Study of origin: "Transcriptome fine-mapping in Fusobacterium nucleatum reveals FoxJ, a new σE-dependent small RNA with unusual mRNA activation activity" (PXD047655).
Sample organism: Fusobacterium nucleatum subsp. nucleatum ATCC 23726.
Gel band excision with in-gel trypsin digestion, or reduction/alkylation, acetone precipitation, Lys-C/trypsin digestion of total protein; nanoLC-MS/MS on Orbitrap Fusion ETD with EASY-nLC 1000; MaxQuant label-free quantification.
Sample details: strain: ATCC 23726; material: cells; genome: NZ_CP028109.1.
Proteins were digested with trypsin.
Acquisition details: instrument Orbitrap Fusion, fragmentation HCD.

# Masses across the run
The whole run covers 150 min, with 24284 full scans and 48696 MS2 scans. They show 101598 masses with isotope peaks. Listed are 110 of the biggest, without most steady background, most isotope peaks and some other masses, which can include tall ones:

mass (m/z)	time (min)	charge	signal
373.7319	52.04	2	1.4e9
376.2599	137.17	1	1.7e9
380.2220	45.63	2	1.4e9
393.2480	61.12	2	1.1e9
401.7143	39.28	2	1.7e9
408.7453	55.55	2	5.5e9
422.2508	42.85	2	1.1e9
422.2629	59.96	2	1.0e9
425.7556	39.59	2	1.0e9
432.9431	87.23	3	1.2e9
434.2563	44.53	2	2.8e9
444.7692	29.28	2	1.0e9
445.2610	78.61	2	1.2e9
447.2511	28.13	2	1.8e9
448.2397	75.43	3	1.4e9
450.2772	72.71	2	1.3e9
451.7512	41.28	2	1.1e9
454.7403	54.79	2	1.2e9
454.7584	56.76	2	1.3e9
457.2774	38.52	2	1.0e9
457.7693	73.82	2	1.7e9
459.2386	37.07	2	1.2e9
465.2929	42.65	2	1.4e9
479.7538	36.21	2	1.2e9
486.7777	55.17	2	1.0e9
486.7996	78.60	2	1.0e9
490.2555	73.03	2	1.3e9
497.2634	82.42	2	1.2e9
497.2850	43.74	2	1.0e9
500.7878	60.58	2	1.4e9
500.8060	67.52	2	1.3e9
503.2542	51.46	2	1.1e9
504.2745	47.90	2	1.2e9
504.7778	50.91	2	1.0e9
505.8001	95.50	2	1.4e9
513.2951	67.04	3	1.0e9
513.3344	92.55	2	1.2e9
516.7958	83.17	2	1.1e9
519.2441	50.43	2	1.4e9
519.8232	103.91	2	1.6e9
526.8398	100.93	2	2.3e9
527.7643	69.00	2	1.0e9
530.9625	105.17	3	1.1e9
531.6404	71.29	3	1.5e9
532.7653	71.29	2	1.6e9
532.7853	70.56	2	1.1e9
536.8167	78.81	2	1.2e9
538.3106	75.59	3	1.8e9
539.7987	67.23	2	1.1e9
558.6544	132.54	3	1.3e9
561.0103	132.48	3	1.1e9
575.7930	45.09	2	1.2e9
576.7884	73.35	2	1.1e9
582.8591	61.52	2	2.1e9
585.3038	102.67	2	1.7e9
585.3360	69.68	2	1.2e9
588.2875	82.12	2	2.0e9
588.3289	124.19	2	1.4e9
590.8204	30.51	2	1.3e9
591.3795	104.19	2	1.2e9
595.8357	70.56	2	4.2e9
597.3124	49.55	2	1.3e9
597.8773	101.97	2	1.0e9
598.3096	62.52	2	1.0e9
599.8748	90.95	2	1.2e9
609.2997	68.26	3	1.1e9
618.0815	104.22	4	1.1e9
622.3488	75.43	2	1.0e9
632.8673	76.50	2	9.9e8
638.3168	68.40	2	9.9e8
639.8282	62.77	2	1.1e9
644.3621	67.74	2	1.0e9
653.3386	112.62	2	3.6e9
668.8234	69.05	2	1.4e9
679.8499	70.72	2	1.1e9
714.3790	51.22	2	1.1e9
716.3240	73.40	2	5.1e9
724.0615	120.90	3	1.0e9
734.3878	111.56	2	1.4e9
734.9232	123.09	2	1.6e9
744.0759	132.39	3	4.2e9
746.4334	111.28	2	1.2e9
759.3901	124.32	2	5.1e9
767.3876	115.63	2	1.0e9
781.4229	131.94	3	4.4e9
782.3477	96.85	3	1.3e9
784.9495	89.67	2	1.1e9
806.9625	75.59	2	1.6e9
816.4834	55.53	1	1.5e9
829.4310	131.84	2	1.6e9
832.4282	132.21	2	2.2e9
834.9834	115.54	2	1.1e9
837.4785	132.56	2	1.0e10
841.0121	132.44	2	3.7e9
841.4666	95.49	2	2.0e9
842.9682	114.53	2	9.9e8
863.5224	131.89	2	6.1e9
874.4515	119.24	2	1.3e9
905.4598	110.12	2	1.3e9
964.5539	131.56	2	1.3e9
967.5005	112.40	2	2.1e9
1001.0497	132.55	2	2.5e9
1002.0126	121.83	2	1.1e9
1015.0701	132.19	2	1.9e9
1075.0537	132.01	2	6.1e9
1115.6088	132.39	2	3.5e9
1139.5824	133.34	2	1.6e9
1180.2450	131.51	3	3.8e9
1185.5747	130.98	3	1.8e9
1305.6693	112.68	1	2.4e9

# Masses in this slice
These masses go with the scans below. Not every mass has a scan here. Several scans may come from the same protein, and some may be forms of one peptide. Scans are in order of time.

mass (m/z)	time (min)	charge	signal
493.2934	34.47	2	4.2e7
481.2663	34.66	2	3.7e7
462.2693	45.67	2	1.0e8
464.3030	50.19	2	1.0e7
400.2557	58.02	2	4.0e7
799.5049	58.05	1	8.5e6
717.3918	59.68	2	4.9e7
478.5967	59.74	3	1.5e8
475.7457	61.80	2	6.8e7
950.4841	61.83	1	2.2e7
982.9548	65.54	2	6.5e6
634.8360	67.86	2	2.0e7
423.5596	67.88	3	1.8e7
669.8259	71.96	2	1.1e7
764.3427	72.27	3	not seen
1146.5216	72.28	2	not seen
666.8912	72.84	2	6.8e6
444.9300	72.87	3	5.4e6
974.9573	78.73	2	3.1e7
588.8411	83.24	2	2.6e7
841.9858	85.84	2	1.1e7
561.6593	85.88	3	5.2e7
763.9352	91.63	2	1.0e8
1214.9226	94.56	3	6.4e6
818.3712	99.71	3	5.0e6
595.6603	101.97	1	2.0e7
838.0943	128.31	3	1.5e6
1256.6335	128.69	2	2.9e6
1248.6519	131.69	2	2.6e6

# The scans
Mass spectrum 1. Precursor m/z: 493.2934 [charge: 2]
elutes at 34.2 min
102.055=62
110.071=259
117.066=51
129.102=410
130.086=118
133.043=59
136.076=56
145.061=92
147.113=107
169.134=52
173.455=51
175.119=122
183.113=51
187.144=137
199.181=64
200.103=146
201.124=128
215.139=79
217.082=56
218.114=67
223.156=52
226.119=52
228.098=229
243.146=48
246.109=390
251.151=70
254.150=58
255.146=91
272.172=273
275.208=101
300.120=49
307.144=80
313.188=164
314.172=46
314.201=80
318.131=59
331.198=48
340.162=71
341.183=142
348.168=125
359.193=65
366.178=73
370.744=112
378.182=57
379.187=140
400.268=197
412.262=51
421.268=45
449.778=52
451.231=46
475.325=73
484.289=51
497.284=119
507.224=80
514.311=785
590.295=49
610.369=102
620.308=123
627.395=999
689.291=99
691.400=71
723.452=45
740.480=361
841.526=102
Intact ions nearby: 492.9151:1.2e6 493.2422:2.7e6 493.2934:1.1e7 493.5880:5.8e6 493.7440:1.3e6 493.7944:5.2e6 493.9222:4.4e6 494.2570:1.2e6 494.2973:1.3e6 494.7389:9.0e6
Peak assignments: a2 117.07, b2 145.06, y1 175.12, internal TL-CO 187.14, internal TL 215.14, a3 218.11, b3-H2O 228.10, internal NK 243.15, b3 246.11, y2-NH3 255.15, y2 272.17, y5++ 314.20, a4 331.20, b4-H2O 341.18, b4 359.19, y6++ 370.74, y3 400.27, y7-H2O++ 412.26, y7++ 421.27, y8++ 449.78, precursor-H2O++ 484.29, y4-NH3 497.28, y4 514.31, y5-NH3 610.37, y5 627.40, y6-NH3 723.45, y6 740.48, y7 841.53
Likeliest peptide: SGTLLNKPR
Assignment confidence: near certain, 99%
Source protein: Cell shape-determining protein MreB (ppx, D5RDX3)

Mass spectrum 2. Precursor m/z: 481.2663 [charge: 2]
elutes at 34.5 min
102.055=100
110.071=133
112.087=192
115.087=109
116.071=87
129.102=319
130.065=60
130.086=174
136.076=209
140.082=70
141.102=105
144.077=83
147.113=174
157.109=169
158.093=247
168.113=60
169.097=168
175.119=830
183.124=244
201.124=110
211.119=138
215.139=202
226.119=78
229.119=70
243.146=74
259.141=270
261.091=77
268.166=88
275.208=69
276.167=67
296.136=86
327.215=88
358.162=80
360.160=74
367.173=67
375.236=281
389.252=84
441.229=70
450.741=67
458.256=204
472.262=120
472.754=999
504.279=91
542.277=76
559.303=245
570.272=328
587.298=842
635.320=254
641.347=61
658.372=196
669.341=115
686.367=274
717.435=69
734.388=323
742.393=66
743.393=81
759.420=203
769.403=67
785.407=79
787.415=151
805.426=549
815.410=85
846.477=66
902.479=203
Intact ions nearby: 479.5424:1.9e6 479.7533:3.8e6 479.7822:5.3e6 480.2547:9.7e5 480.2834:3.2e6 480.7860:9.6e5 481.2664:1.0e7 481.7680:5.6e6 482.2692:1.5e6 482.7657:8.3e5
Peak assignments: imm E 102.06, imm R-NH3 112.09, y1-H2O 157.11, y1-NH3 158.09, y1 175.12, internal VT 201.12, b2-NH3 211.12, internal EV 229.12, y2-NH3 259.14, internal ME 261.09, y2 276.17, b3 327.22, internal VME 360.16, y3 375.24, b4-NH3 441.23, b4 458.26, precursor-H2O++ 472.26, precursor-NH3++ 472.75, y4 504.28, a5 559.30, b5-NH3 570.27, b5 587.30, y5 635.32, a6 658.37, b6-NH3 669.34, b6 686.37, y6 734.39, a7 759.42, b7-H2O 769.40, b7 787.42, y7 805.43
Likeliest peptide: RAVMEVTR
Assignment confidence: near certain, 99%
Source protein: Cell shape-determining protein MreB (ppx, D5RDX3)

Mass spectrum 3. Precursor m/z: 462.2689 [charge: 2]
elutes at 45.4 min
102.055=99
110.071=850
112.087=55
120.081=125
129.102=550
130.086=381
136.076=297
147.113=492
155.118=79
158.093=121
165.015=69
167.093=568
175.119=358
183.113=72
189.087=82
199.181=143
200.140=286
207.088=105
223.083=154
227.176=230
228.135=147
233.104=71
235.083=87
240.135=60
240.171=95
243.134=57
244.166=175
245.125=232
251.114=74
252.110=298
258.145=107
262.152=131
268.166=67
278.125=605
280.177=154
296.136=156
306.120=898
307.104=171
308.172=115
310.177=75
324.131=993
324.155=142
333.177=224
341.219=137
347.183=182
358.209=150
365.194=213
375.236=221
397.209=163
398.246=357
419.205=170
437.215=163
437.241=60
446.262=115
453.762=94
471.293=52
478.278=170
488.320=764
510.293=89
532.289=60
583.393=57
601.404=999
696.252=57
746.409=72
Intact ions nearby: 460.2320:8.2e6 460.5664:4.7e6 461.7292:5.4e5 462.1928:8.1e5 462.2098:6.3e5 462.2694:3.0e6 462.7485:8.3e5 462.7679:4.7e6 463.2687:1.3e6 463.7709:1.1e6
Peak assignments: imm E 102.06, imm H 110.07, y1-H2O 129.10, y1-NH3 130.09, y1 147.11, b2-NH3 235.08, b2 252.11, y2-H2O 258.15, y5++ 280.18, y3 333.18, internal NLL 341.22, b3-H2O 347.18, b3 365.19, y4 446.26, b4 478.28
Likeliest peptide: HNLLIGEK
Assignment confidence: near certain, 99%
Source protein: Cell shape-determining protein MreB (ppx, D5RDX3)

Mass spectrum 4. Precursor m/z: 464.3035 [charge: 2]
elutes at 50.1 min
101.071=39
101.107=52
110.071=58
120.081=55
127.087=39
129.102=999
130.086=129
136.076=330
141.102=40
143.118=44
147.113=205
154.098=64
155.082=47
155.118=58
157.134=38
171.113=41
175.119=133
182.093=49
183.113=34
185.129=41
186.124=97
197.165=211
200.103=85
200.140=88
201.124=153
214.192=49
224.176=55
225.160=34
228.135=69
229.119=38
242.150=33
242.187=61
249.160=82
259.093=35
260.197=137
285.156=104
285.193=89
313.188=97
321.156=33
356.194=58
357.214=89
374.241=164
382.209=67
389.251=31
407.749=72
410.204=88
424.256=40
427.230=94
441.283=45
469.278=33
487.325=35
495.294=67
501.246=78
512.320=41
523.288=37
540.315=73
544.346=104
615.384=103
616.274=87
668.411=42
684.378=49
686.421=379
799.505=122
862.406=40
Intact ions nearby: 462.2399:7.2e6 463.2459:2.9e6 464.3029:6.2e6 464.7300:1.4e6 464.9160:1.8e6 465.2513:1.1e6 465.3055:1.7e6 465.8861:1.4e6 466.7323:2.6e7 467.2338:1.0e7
Peak assignments: a1 101.11, y1-H2O 129.10, y1-NH3 130.09, y1 147.11, internal AAG 200.10, a2 214.19, b2-H2O 224.18, b2-NH3 225.16, internal AGL 242.15, b2 242.19, y2 260.20, internal GLN 285.16, internal IAAG 313.19, internal AGLN 356.19, y3-NH3 357.21, y3 374.24, b5-NH3 424.26, b5 441.28, y4 487.33, y5 544.35, y6 615.38, b7 668.41, y7 686.42, y8 799.51
Likeliest peptide: KIAAGLNLK
Assignment confidence: near certain, 99%
Source protein: Cell shape-determining protein MreB (ppx, D5RDX3)

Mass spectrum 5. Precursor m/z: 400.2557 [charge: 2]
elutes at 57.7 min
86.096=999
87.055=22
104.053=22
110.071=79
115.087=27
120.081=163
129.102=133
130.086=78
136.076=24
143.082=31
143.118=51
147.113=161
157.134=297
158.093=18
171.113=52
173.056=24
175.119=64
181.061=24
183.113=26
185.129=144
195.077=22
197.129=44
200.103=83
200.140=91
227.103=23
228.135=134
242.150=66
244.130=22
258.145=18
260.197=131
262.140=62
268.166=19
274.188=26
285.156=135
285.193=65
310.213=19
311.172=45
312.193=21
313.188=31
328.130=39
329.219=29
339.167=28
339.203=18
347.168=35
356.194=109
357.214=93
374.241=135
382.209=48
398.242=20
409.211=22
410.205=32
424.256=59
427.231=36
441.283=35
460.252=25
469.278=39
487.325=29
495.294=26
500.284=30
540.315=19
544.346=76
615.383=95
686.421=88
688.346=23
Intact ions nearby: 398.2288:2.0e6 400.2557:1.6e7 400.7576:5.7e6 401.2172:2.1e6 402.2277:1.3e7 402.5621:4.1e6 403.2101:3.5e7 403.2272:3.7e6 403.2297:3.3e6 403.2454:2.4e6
Compared with scan 4, this peptide measures about 128.10 Da lighter. Shared peaks include scan 4's y1, y2, y3, y4, y5, y6 and y7. Shifted by that mass: scan 4's b5 to 313.19 (b4 here), b7 to 540.32 (b6 here).
Peak assignments: imm L/I 86.10, imm N 87.06, internal AA-CO 115.09, y1-H2O 129.10, y1-NH3 130.09, internal AA 143.08, internal GL-CO 143.12, y1 147.11, a2 157.13, internal GL 171.11, b2 185.13, internal AAG 200.10, internal LN-CO 200.14, internal LN 228.14, internal AGL 242.15, y2 260.20, internal GLN 285.16, a4 285.19, b4 313.19, internal AGLN 356.19, y3-NH3 357.21, y3 374.24, internal GLNL 398.24, y4 487.33, b6 540.32, y5 544.35, y6 615.38, y7 686.42
Likeliest peptide: IAAGLNLK
Assignment confidence: near certain, 99%
Source protein: Cell shape-determining protein MreB (ppx, D5RDX3)

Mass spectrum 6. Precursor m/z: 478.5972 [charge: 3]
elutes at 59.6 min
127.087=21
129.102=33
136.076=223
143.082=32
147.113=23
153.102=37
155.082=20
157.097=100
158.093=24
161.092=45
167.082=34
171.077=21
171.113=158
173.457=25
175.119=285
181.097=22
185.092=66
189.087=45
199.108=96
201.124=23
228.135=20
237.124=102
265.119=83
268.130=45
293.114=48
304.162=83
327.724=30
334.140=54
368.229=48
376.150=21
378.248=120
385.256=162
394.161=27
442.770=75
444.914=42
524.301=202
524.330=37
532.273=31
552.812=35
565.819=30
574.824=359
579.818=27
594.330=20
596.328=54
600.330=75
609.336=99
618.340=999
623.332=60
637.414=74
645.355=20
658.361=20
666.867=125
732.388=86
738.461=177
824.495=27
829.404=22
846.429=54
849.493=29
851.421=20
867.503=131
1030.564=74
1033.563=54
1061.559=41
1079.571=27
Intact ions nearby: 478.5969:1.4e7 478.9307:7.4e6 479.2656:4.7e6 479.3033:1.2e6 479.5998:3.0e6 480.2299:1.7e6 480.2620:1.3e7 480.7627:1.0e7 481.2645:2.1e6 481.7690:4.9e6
Peak assignments: imm Y 136.08, internal PS-CO 157.10, y1-NH3 158.09, internal ST-CO 161.09, internal PS-H2O 167.08, internal ST-H2O 171.08, a2 171.11, y1 175.12, b2-H2O 181.10, internal PS 185.09, internal ST 189.09, b2 199.11, internal TY-CO 237.12, internal TY 265.12, b3-H2O 268.13, internal YE 293.11, y5++ 327.72, y3-NH3 368.23, internal TYE-H2O 376.15, y6++ 378.25, y3 385.26, internal TYE 394.16, y7++ 442.77, y11+++ 444.91, y8++ 524.30, y4-NH3 524.33, y9-H2O++ 565.82, y9++ 574.82, y10-H2O++ 609.34, y10++ 618.34, y5-NH3 637.41, y11-NH3++ 658.36, y11++ 666.87, y6-NH3 738.46, y7-NH3 867.50, y8-NH3 1030.56
Likeliest peptide: TPSTYETIRPLR
Assignment confidence: near certain, 99%
Source protein: Cell shape-determining protein MreB (ppx, D5RDX3)

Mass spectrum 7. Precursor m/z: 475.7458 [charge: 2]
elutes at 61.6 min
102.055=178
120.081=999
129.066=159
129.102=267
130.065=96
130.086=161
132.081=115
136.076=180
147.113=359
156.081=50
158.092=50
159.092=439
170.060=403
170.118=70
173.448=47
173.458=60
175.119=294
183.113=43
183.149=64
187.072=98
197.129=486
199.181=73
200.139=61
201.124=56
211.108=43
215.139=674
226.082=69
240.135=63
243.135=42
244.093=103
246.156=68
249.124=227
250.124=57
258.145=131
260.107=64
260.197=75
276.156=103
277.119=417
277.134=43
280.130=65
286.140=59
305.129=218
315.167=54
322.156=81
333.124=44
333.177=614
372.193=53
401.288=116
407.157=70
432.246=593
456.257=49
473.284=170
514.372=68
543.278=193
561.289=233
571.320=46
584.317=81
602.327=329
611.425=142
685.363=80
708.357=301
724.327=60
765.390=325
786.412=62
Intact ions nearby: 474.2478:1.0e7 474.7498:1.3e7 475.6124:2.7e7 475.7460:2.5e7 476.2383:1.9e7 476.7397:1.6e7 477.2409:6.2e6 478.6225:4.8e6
Peak assignments: a1 102.06, imm F 120.08, y1-H2O 129.10, y1-NH3 130.09, y1 147.11, internal GE 187.07, a2 215.14, b2 243.14, internal FE-CO 249.12, y2-H2O 258.15, y2 276.16, internal FE 277.12, internal EVG 286.14, y3-H2O 315.17, y3 333.18, b3-H2O 372.19, y4 432.25, y5-H2O 543.28, y5 561.29, y6 708.36
Likeliest peptide: EIFEVGEK
Assignment confidence: near certain, 99%
Source protein: Cell shape-determining protein MreB (ppx, D5RDX3)

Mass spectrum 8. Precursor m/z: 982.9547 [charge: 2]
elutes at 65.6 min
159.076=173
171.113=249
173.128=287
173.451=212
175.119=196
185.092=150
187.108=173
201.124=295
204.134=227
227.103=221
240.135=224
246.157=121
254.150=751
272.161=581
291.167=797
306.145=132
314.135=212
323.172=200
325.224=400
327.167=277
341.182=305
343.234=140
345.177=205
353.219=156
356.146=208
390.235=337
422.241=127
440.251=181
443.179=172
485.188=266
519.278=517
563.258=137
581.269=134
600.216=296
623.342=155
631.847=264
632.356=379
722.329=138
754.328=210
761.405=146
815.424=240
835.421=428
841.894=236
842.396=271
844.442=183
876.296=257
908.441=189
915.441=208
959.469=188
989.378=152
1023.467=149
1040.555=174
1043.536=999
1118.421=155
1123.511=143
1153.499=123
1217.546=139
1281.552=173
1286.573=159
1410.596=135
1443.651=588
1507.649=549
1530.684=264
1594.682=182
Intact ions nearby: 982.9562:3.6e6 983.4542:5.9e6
Peak assignments: b2 171.11, y2-NH3 187.11, y2 204.13, b3-H2O 254.15, b3 272.16, y3 291.17, internal SPE 314.14, internal GTVS 345.18, b4-H2O 353.22, internal PEE 356.15, y4 390.24, b5-H2O 440.25, internal SPEE 443.18, internal PEEE 485.19, y5 519.28, internal PEEED 600.22, y6 632.36, y13-CH4SO++ 722.33, y13++ 754.33, y7 761.41, y8-CH4SO 844.44, y8 908.44, y9-CH4SO 959.47, y9 1023.47, y11 1281.55, y12 1410.60, y13-CH4SO 1443.65, y13 1507.65, y14-CH4SO 1530.68, y14 1594.68
Likeliest peptide: IGTVSPEEEDM(+15.99)EIEVSGK
Assignment confidence: near certain, 99%
Source protein: Cell shape-determining protein MreB (ppx, D5RDX3)

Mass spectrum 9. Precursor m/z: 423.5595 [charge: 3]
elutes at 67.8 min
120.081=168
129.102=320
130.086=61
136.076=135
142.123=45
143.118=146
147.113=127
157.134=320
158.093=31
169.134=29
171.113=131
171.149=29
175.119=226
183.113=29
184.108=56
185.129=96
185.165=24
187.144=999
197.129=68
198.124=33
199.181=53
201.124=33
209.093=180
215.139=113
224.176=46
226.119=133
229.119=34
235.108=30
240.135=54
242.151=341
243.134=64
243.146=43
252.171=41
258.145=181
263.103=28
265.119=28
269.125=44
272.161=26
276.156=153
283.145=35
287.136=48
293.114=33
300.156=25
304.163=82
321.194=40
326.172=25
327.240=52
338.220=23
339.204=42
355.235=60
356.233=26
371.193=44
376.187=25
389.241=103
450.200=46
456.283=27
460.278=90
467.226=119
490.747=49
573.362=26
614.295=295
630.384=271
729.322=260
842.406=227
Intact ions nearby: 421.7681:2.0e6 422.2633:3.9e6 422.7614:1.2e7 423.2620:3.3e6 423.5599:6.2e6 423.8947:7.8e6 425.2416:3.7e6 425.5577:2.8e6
Peak assignments: imm F 120.08, imm Y 136.08, a2 157.13, y1-NH3 158.09, y1 175.12, b2 185.13, y2-NH3 287.14, y2 304.16, internal LNK 356.23, internal LDF 376.19, y3-NH3 450.20, y3 467.23, y4 614.30, y5 729.32, y6 842.41
Likeliest peptide: ALNKLDFYER
Assignment confidence: near certain, 99%
Source protein: Uncharacterized protein (HMPREF0397_2094, D5RFV9)
Probable co-eluting peptide: TLGLALEK (2+, m/z 422.76): y1 147.11, b2 215.14, b3 272.16, y2 276.16, y3 389.24, b5 456.28, y4 460.28, y5 573.36, y6 630.38

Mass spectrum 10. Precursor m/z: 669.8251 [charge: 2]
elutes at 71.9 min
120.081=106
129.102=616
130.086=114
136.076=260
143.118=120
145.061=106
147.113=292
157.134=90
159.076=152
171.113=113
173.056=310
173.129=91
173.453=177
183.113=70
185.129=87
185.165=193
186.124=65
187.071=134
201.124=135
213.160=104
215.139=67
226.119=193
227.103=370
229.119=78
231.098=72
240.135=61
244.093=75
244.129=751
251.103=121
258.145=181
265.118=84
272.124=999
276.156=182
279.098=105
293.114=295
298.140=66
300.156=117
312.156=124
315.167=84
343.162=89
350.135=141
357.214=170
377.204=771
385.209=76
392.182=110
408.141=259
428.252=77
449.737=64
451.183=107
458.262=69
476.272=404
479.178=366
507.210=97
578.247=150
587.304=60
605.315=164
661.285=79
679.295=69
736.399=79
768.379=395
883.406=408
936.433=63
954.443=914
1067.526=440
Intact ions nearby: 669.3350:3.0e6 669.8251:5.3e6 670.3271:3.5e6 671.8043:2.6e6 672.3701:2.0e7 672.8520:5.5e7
Peak assignments: y1-H2O 129.10, y1-NH3 130.09, imm Y 136.08, a2 145.06, y1 147.11, internal IA-CO 157.13, internal AD-CO 159.08, b2 173.06, internal VT-CO 173.13, internal VT-H2O 183.11, internal IA 185.13, internal VI-CO 185.17, internal AD 187.07, internal VT 201.12, internal VI 213.16, internal EV 229.12, internal TE 231.10, a3 244.13, internal DY-CO 251.10, y2-H2O 258.15, internal YE-CO 265.12, b3 272.12, y2 276.16, internal DY 279.10, internal YE 293.11, internal IAD 300.16, internal ADY 350.14, a4 357.21, y3 377.20, b4 385.21, internal YEV 392.18, internal DYE 408.14, y4-H2O 458.26, y4 476.27, internal ADYE 479.18, internal DYEV 507.21, y5-H2O 587.30, y5 605.32, y6 768.38, y7 883.41, y8-H2O 936.43, y8 954.44, y9 1067.53
Likeliest peptide: N(+0.98)GVIADYEVTEK
Assignment confidence: near certain, 98%
Source protein: Cell shape-determining protein MreB (ppx, D5RDX3)

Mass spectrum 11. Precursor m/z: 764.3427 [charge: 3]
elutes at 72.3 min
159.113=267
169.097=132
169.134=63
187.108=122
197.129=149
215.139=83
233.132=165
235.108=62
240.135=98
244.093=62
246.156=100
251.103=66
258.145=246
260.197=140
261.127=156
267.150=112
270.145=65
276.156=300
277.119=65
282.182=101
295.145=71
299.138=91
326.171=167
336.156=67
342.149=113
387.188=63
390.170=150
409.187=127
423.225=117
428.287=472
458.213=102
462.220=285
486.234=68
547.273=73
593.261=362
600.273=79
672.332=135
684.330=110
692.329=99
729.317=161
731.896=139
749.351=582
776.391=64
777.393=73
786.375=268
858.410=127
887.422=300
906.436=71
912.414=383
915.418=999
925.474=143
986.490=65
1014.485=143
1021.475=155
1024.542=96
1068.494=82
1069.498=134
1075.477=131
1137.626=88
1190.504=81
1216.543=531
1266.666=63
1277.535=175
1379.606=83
Peak assignments: a2 159.11, b2-H2O 169.10, b2 187.11, b3-H2O 240.14, internal EN 244.09, b3 258.15, y2 276.16, y3-H2O 387.19, b8++ 458.21, y4 462.22, internal AREE 486.23, y5 593.26, b6 672.33, y6 692.33, y7 749.35, b7 786.38, a8 887.42, y8 912.41, b8 915.42, a9 986.49, b9 1014.49, y9 1075.48, y10 1190.50, b11 1216.54, y11 1277.54, b12 1379.61
Likeliest peptide: SVAREENEVSDYYGVMGEEK
Assignment confidence: near certain, 99%
Source protein: Uncharacterized protein (HMPREF0397_2094, D5RFV9)
Probable co-eluting peptide: M(+15.99)LELVLQHGVDEK (2+, m/z 763.90): b2 261.13, b3 390.17, y5 547.27, y6 684.33, y8 925.47, y9 1024.54, y10 1137.63, y11 1266.67

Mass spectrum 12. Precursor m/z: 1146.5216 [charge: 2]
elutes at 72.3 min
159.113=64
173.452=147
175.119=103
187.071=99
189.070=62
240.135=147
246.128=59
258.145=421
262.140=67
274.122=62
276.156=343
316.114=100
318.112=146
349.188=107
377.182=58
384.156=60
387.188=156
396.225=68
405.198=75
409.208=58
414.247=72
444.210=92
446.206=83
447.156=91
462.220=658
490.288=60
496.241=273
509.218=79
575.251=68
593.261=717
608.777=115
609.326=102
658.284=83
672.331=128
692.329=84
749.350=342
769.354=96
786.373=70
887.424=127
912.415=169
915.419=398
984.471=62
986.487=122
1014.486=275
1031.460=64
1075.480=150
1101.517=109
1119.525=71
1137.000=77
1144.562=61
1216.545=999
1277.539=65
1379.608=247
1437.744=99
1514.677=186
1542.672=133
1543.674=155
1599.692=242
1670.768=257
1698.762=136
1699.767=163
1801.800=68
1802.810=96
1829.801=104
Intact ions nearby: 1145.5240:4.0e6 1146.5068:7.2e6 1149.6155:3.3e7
Peak assignments: a2 159.11, internal GE 187.07, internal MG 189.07, b3-H2O 240.14, b3 258.15, y2 276.16, internal GEE 316.11, internal MGE 318.11, internal YYG 384.16, y3-H2O 387.19, y3 405.20, b4 414.25, y4-H2O 444.21, internal MGEE 447.16, y4 462.22, y5-H2O 575.25, y5 593.26, b11++ 608.78, b6 672.33, y6 692.33, y7 749.35, b7-NH3 769.35, b7 786.37, a8 887.42, y8 912.42, b8 915.42, a9 986.49, b9 1014.49, y9 1075.48, b10 1101.52, precursor-H2O++ 1137.00, b11 1216.55, y11 1277.54, b12 1379.61, a13 1514.68, b13 1542.67, b13 iso1 1543.67, b14 1599.69, a15 1670.77, b15 1698.76, b15 iso1 1699.77, a16 1801.80, a16 iso1 1802.81, b16 1829.80
Likeliest peptide: SVAREENEVSDYYGVMGEEK picked at isotope +1
Assignment confidence: very likely, 90%
Source protein: Uncharacterized protein (HMPREF0397_2094, D5RFV9)

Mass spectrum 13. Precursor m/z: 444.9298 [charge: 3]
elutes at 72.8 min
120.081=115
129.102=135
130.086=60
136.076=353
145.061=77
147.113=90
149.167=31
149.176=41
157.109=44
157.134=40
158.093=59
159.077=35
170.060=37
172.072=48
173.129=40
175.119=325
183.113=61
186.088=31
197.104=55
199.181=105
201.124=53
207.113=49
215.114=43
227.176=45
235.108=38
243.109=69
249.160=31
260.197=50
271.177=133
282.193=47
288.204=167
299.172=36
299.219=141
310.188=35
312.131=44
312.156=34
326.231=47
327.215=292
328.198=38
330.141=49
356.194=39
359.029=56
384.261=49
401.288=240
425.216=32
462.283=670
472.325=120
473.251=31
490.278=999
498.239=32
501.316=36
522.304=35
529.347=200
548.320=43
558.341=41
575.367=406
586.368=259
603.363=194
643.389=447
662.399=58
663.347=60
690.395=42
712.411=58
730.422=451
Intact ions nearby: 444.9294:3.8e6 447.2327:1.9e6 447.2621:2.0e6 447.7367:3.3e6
Peak assignments: imm Y 136.08, internal SG 145.06, y1-H2O 157.11, y1-NH3 158.09, internal GGG 172.07, internal IS-CO 173.13, y1 175.12, internal IS-H2O 183.11, internal GGA 186.09, b2-NH3 197.10, internal LL-CO 199.18, internal IS 201.12, internal LL 227.18, internal GGGA 243.11, y2-NH3 271.18, y2 288.20, internal GGAL 299.17, a3 299.22, b3-NH3 310.19, b3 327.22, y3-NH3 384.26, y3 401.29, a4 462.28, y4 472.33, b4-NH3 473.25, b4 490.28, y5 529.35, a5 575.37, y6 586.37, b5 603.36, y7 643.39, a6 662.40, b6 690.40, y8-H2O 712.41, y8 730.42
Likeliest peptide: RGIYISGGGALLR
Assignment confidence: near certain, 99%
Source protein: Cell shape-determining protein MreB (ppx, D5RDX3)

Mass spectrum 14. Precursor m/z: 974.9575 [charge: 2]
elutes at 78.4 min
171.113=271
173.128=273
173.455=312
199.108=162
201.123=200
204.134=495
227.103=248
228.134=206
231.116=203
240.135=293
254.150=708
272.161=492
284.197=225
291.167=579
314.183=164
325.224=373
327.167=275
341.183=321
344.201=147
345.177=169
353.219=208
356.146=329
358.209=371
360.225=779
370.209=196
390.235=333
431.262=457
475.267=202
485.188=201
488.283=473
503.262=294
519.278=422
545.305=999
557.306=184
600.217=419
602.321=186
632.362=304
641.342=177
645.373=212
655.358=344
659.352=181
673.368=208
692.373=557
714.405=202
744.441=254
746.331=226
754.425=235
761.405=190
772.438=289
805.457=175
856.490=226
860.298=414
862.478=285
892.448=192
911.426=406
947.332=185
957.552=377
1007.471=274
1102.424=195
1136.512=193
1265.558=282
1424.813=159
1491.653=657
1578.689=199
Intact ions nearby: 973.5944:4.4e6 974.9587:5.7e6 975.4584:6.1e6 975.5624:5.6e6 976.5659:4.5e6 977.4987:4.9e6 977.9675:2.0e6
Relative to scan 8, the neutral mass is about 15.99 Da lighter. Shared peaks include that scan's b2, b3, y2, y3, y4, y5, y6 and y7. Moved by the same mass, divided by the ion's charge: scan 8's y8 to 892.45, y9 to 1007.47, y11 to 1265.56, y13 to 1491.65, y13++ to 746.33.
Peak assignments: b2 171.11, y2 204.13, b3-H2O 254.15, b3 272.16, y3 291.17, internal GTVS 345.18, b4-H2O 353.22, internal PEE 356.15, y4 390.24, internal PEEE 485.19, y5 519.28, internal PEEED 600.22, y6 632.36, y13++ 746.33, y7 761.41, y8 892.45, y9 1007.47, y10 1136.51, y11 1265.56, y13 1491.65, y14 1578.69
Likeliest peptide: IGTVSPEEEDMEIEVSGK
Assignment confidence: near certain, 99%
Source protein: Cell shape-determining protein MreB (ppx, D5RDX3)

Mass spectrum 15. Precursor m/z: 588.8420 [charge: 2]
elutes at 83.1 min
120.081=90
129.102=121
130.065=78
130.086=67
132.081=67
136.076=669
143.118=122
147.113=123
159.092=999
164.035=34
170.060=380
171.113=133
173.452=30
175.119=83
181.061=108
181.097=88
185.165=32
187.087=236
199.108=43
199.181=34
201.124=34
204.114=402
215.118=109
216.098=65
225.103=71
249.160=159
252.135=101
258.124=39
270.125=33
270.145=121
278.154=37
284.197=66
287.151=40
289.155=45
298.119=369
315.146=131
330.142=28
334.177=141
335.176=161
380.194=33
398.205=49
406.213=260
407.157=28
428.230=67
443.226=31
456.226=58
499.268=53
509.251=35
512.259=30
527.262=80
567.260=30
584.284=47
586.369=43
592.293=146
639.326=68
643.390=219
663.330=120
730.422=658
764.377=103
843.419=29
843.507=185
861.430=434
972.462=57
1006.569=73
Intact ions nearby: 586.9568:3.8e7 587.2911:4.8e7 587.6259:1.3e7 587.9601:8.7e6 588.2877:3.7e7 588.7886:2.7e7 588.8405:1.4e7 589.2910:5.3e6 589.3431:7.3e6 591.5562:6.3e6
Against scan 13, this peptide measures about 156.10 Da lighter. The peaks in common include scan 13's y1, y6, y7 and y8. Moved by the same mass: that scan's b3 to 171.11 (b2 here), b4 to 334.18 (b3 here).
Peak assignments: imm Y 136.08, a2 143.12, b2 171.11, y1 175.12, b3 334.18, y6 586.37, y7 643.39, y8 730.42, y9 843.51, y10 1006.57
Likeliest peptide: GIYISGGGALLR
Assignment confidence: near certain, 99%
Source protein: Cell shape-determining protein MreB (ppx, D5RDX3)

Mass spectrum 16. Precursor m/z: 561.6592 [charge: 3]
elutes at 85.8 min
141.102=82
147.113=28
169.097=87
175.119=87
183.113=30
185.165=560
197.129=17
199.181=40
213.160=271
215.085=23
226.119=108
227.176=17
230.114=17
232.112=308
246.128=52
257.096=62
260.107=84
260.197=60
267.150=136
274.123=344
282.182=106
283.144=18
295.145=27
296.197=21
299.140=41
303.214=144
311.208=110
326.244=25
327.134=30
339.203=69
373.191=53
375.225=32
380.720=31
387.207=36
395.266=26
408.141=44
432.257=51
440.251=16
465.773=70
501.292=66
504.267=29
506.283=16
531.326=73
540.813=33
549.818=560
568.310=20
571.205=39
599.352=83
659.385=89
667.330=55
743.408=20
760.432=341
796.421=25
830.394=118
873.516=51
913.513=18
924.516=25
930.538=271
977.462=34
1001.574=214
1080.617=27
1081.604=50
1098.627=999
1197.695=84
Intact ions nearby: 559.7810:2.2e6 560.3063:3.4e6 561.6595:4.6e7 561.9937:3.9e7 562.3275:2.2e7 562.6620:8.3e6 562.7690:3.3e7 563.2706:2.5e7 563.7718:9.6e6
Peak assignments: internal PA-CO 141.10, internal PA 169.10, y1 175.12, a2 185.17, internal VP 197.13, internal II-CO 199.18, b2 213.16, internal PAG 226.12, internal II 227.18, internal TQ 230.11, internal C(+57.02)V-CO 232.11, internal IC(+57.02)-CO 246.13, internal C(+57.02)V 260.11, internal IC(+57.02) 274.12, y2 303.21, b3 326.24, internal PAGI 339.20, internal IC(+57.02)V 373.19, y6++ 380.72, internal IIC(+57.02) 387.21, y3 432.26, internal PAGIT 440.25, y8++ 465.77, y9++ 501.29, y4 531.33, y10-H2O++ 540.81, y10++ 549.82, internal PAGITQ 568.31, y11++ 599.35, y5 659.39, y6-NH3 743.41, y6 760.43, y7 873.52, y8-NH3 913.51, y8 930.54, y9 1001.57, y10-H2O 1080.62, y10-NH3 1081.60, y10 1098.63, y11 1197.70
Likeliest peptide: VIIC(+57.02)VPAGITQVEKR
Assignment confidence: near certain, 99%
Source protein: Cell shape-determining protein MreB (ppx, D5RDX3)

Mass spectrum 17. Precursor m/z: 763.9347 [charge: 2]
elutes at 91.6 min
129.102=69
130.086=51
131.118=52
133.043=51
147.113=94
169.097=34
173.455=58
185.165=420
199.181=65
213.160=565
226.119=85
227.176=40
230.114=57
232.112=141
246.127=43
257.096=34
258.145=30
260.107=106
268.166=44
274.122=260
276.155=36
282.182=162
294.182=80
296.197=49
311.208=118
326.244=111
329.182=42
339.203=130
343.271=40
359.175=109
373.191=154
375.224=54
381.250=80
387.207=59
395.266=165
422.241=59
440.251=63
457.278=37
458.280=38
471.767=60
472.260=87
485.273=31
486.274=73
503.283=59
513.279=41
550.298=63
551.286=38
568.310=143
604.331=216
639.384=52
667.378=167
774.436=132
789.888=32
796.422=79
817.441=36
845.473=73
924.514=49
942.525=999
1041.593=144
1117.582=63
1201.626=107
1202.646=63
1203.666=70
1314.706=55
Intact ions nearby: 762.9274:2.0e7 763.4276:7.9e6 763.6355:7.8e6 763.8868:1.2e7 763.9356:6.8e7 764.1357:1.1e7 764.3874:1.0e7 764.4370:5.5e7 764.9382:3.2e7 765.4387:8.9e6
Relative to scan 16, this peptide measures about 156.10 Da lighter. The peaks in common include that scan's b2 and b3. Shifted by that mass: scan 16's y2 to 147.11 (y1 here), y3 to 276.16 (y2 here), y4 to 375.22 (y3 here), y5 to 503.28 (y4 here), y6 to 604.33 (y5 here).
Peak assignments: y1-H2O 129.10, y1-NH3 130.09, imm C(cam) 133.04, y1 147.11, internal PA 169.10, a2 185.17, internal II-CO 199.18, b2 213.16, internal PAG 226.12, internal II 227.18, internal TQ 230.11, internal C(+57.02)V-CO 232.11, internal IC(+57.02)-CO 246.13, y2-H2O 258.15, internal C(+57.02)V 260.11, internal VPA 268.17, internal IC(+57.02) 274.12, y2 276.16, b3 326.24, internal TQV 329.18, internal PAGI 339.20, internal IC(+57.02)V 373.19, y3 375.22, internal IIC(+57.02) 387.21, internal PAGIT 440.25, a4 458.28, y9++ 471.77, y4-H2O 485.27, b4 486.27, y4 503.28, internal PAGITQ 568.31, y5 604.33, y7 774.44, y8 845.47, y9-H2O 924.51, y9 942.53, y10 1041.59, y11 1201.63, y12 1314.71
Likeliest peptide: VIIC(+57.02)VPAGITQVEK
Assignment confidence: near certain, 99%
Source protein: Cell shape-determining protein MreB (ppx, D5RDX3)

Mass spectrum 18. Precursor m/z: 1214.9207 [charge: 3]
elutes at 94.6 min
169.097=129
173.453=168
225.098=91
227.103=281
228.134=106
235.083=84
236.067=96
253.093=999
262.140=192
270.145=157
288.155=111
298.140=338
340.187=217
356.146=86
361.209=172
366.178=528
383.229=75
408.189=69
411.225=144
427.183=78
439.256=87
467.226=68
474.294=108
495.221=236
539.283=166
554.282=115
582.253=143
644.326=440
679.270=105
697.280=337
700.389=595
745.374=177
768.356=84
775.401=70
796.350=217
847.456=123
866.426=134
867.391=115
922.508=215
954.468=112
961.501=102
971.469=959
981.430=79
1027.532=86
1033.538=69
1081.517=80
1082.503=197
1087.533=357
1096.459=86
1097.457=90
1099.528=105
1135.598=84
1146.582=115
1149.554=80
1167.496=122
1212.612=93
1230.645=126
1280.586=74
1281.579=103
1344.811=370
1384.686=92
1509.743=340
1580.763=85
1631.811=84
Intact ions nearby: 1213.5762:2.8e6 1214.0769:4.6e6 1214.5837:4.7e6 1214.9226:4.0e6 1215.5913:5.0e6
Peak assignments: b3-H2O 270.15, b3 288.16, internal PAE 298.14, internal PEE 356.15, internal PAEI 411.23, internal PEEA 427.18, internal PAEIQ 539.28, y6 644.33, y7 745.37, b8-H2O 775.40, y9 971.47, y10-H2O 1081.52, y10-NH3 1082.50, y10 1099.53, y11 1212.61, y14 1509.74
Likeliest peptide: STVYLGTAEAAAEQQVEQNAAPAEIQPETPEEAAK picked at isotope +1
Assignment confidence: toss-up, 50%
Source protein: Uncharacterized protein (HMPREF0397_2094, D5RFV9), if the peptide is right

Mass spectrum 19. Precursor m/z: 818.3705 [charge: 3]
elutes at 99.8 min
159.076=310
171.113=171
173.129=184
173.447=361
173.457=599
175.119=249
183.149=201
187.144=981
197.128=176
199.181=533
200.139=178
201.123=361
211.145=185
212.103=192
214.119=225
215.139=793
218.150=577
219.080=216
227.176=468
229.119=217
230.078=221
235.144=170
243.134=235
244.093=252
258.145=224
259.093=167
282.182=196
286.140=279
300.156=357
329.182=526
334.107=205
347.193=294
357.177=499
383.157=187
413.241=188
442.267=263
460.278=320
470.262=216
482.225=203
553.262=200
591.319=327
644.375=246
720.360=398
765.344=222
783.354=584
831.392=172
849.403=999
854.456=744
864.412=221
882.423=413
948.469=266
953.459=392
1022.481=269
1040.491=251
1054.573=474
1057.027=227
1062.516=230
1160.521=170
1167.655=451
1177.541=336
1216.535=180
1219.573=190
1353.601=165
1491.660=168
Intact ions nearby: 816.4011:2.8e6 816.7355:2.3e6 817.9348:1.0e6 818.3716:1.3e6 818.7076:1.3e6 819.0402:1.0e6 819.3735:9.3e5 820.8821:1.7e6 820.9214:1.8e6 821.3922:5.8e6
Peak assignments: a1 159.08, y2-H2O 200.14, y2-NH3 201.12, y2 218.15, internal VAS 258.15, b2 300.16, a3 329.18, internal SMD 334.11, y3 347.19, b3 357.18, y4-H2O 442.27, y4 460.28, y5 591.32, y6 720.36, y7-H2O 831.39, y7 849.40, y8 948.47, y9 1062.52, y10-NH3 1160.52, y10 1177.54
Likeliest peptide: (+57.02)-ELGMSPSEVASMDNVEEMLEAK
Assignment confidence: likely, 75%
Source protein: Uncharacterized protein (HMPREF0397_2094, D5RFV9), if the peptide is right

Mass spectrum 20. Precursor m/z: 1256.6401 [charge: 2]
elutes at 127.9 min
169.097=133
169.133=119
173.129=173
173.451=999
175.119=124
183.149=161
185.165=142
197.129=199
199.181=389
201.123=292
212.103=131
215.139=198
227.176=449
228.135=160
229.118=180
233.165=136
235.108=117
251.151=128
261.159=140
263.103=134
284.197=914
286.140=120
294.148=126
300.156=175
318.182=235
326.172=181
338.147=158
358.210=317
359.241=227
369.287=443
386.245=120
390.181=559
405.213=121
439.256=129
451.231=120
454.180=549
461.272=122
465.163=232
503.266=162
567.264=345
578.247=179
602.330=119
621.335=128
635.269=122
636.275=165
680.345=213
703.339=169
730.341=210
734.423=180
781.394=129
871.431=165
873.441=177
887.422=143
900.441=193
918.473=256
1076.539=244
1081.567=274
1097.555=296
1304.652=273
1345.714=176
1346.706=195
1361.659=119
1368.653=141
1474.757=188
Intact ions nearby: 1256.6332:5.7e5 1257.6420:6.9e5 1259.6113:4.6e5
Peak assignments: a2 199.18, b2 227.18, b3 284.20, internal DLG 286.14, y2 294.15, internal GIF 318.18, y3-CH4SO 390.18, internal GIFS 405.21, y3 454.18, internal FSDD 465.16, y4-CH4SO 503.27, y4 567.26, y5 680.35, y6 781.39, y8-CH4SO 918.47, y10-CH4SO 1076.54, y12-CH4SO 1304.65, y12 1368.65, y14-CH4SO 1474.76
Likeliest peptide: LLGIFSDDLGIDLGTSNTLIC(+57.02)M(+15.99)K
Assignment confidence: toss-up, 45%
Alternative assignments: ILGIFSDDLGIDLGTSNTLIC(+57.02)M(+15.99)K - toss-up, 45%
Source protein: Cell shape-determining protein MreB (ppx, D5RDX3)

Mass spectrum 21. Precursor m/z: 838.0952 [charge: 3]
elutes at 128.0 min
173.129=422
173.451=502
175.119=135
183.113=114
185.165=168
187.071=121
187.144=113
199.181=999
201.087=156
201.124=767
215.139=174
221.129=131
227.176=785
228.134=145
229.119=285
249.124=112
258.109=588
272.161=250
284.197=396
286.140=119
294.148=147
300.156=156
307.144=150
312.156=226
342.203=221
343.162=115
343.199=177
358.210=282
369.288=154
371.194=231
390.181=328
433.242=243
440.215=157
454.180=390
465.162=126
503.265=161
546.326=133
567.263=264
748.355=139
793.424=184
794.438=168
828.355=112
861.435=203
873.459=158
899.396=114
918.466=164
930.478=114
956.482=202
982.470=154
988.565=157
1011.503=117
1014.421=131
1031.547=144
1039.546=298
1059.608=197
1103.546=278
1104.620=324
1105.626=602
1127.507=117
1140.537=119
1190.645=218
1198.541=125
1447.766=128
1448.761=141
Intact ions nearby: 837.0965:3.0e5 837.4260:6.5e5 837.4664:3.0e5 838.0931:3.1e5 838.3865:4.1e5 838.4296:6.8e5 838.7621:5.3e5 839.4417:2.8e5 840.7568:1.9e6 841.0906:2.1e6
Peak assignments: a2 199.18, b2 227.18, internal LGT 272.16, b3 284.20, internal DLG 286.14, y2 294.15, internal IDL 342.20, y3-CH4SO 390.18, y3 454.18, internal FSDD 465.16, y4-CH4SO 503.27, y4 567.26, b8 861.44, y8-CH4SO 918.47, y8 982.47, b10 1031.55, y10 1140.54
Likeliest peptide: LLGIFSDDLGIDLGTSNTLIC(+57.02)M(+15.99)K
Assignment confidence: toss-up, 45%
Alternative assignments: ILGIFSDDLGIDLGTSNTLIC(+57.02)M(+15.99)K - toss-up, 45%
Source protein: Cell shape-determining protein MreB (ppx, D5RDX3)

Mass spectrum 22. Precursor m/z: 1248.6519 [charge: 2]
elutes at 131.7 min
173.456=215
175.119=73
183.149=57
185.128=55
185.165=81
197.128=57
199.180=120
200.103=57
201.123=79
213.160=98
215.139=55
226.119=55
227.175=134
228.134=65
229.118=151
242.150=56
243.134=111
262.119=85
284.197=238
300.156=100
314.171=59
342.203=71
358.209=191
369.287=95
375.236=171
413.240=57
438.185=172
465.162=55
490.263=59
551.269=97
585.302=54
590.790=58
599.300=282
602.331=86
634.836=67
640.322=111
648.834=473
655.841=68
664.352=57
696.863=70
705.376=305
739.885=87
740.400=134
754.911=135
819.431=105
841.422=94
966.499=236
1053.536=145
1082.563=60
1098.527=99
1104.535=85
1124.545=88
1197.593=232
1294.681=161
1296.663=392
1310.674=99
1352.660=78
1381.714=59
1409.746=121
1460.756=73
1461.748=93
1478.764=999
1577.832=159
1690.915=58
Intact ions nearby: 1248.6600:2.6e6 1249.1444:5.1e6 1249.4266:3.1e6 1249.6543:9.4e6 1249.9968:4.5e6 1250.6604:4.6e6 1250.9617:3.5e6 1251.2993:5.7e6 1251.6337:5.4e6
Peak assignments: a2 199.18, b2 227.18, b3 284.20, y3 438.19, y4 551.27, y5 664.35, y20-NH3++ 1098.53, y10 1124.55, y12 1352.66
Likeliest peptide: LLGIFSDDLGIDLGTSNTLIC(+57.02)MK
Assignment confidence: toss-up, 45%
Alternative assignments: ILGIFSDDLGIDLGTSNTLIC(+57.02)MK - toss-up, 45%
Source protein: Cell shape-determining protein MreB (ppx, D5RDX3)

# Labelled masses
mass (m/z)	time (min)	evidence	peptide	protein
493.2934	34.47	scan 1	SGTLLNKPR	ppx
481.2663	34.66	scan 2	RAVMEVTR	ppx
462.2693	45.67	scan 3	HNLLIGEK	ppx
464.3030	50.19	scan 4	KIAAGLNLK	ppx
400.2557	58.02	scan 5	IAAGLNLK	ppx
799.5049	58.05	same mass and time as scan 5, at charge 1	IAAGLNLK	ppx
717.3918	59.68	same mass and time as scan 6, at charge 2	TPSTYETIRPLR	ppx
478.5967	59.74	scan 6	TPSTYETIRPLR	ppx
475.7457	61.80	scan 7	EIFEVGEK	ppx
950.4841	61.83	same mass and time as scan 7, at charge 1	EIFEVGEK	ppx
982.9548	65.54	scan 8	IGTVSPEEEDM(+15.99)EIEVSGK	ppx
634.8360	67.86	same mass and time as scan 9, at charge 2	ALNKLDFYER	Uncharacterized protein (D5RFV9)
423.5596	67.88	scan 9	ALNKLDFYER	Uncharacterized protein (D5RFV9)
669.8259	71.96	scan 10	N(+0.98)GVIADYEVTEK	ppx
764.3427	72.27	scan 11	SVAREENEVSDYYGVMGEEK	Uncharacterized protein (D5RFV9)
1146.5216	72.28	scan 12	SVAREENEVSDYYGVMGEEK picked at isotope +1	Uncharacterized protein (D5RFV9)
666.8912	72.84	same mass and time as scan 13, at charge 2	RGIYISGGGALLR	ppx
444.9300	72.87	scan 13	RGIYISGGGALLR	ppx
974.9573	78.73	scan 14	IGTVSPEEEDMEIEVSGK	ppx
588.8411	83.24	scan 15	GIYISGGGALLR	ppx
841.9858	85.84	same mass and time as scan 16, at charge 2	VIIC(+57.02)VPAGITQVEKR	ppx
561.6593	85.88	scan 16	VIIC(+57.02)VPAGITQVEKR	ppx
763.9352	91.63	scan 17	VIIC(+57.02)VPAGITQVEK	ppx
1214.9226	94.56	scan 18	STVYLGTAEAAAEQQVEQNAAPAEIQPETPEEAAK picked at isotope +1 (uncertain)	Uncharacterized protein (D5RFV9), if the peptide is right
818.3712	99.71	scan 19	(+57.02)-ELGMSPSEVASMDNVEEMLEAK (uncertain)	Uncharacterized protein (D5RFV9), if the peptide is right
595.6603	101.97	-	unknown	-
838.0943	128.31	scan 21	LLGIFSDDLGIDLGTSNTLIC(+57.02)M(+15.99)K (I or L uncertain)	ppx
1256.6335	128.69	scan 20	LLGIFSDDLGIDLGTSNTLIC(+57.02)M(+15.99)K (I or L uncertain)	ppx
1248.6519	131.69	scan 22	LLGIFSDDLGIDLGTSNTLIC(+57.02)MK (I or L uncertain)	ppx

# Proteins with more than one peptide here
- Scans 1, 2, 3, 4, 5, 6, 7, 8, 10, 13, 14, 15, 16, 17, 20, 21 and 22: 14 peptides of Cell shape-determining protein MreB (ppx, D5RDX3). These scans cover residues 14-36, 56-63, 71-94, 105-135, 210-217, 226-243, 293-305 and 310-318 of its 354 residues.
- Scans 9, 11 and 12: 2 peptides of Uncharacterized protein (HMPREF0397_2094, D5RFV9). These scans cover residues 110-119 and 123-142 of its 179 residues. Scans 18 and 19 may belong here too.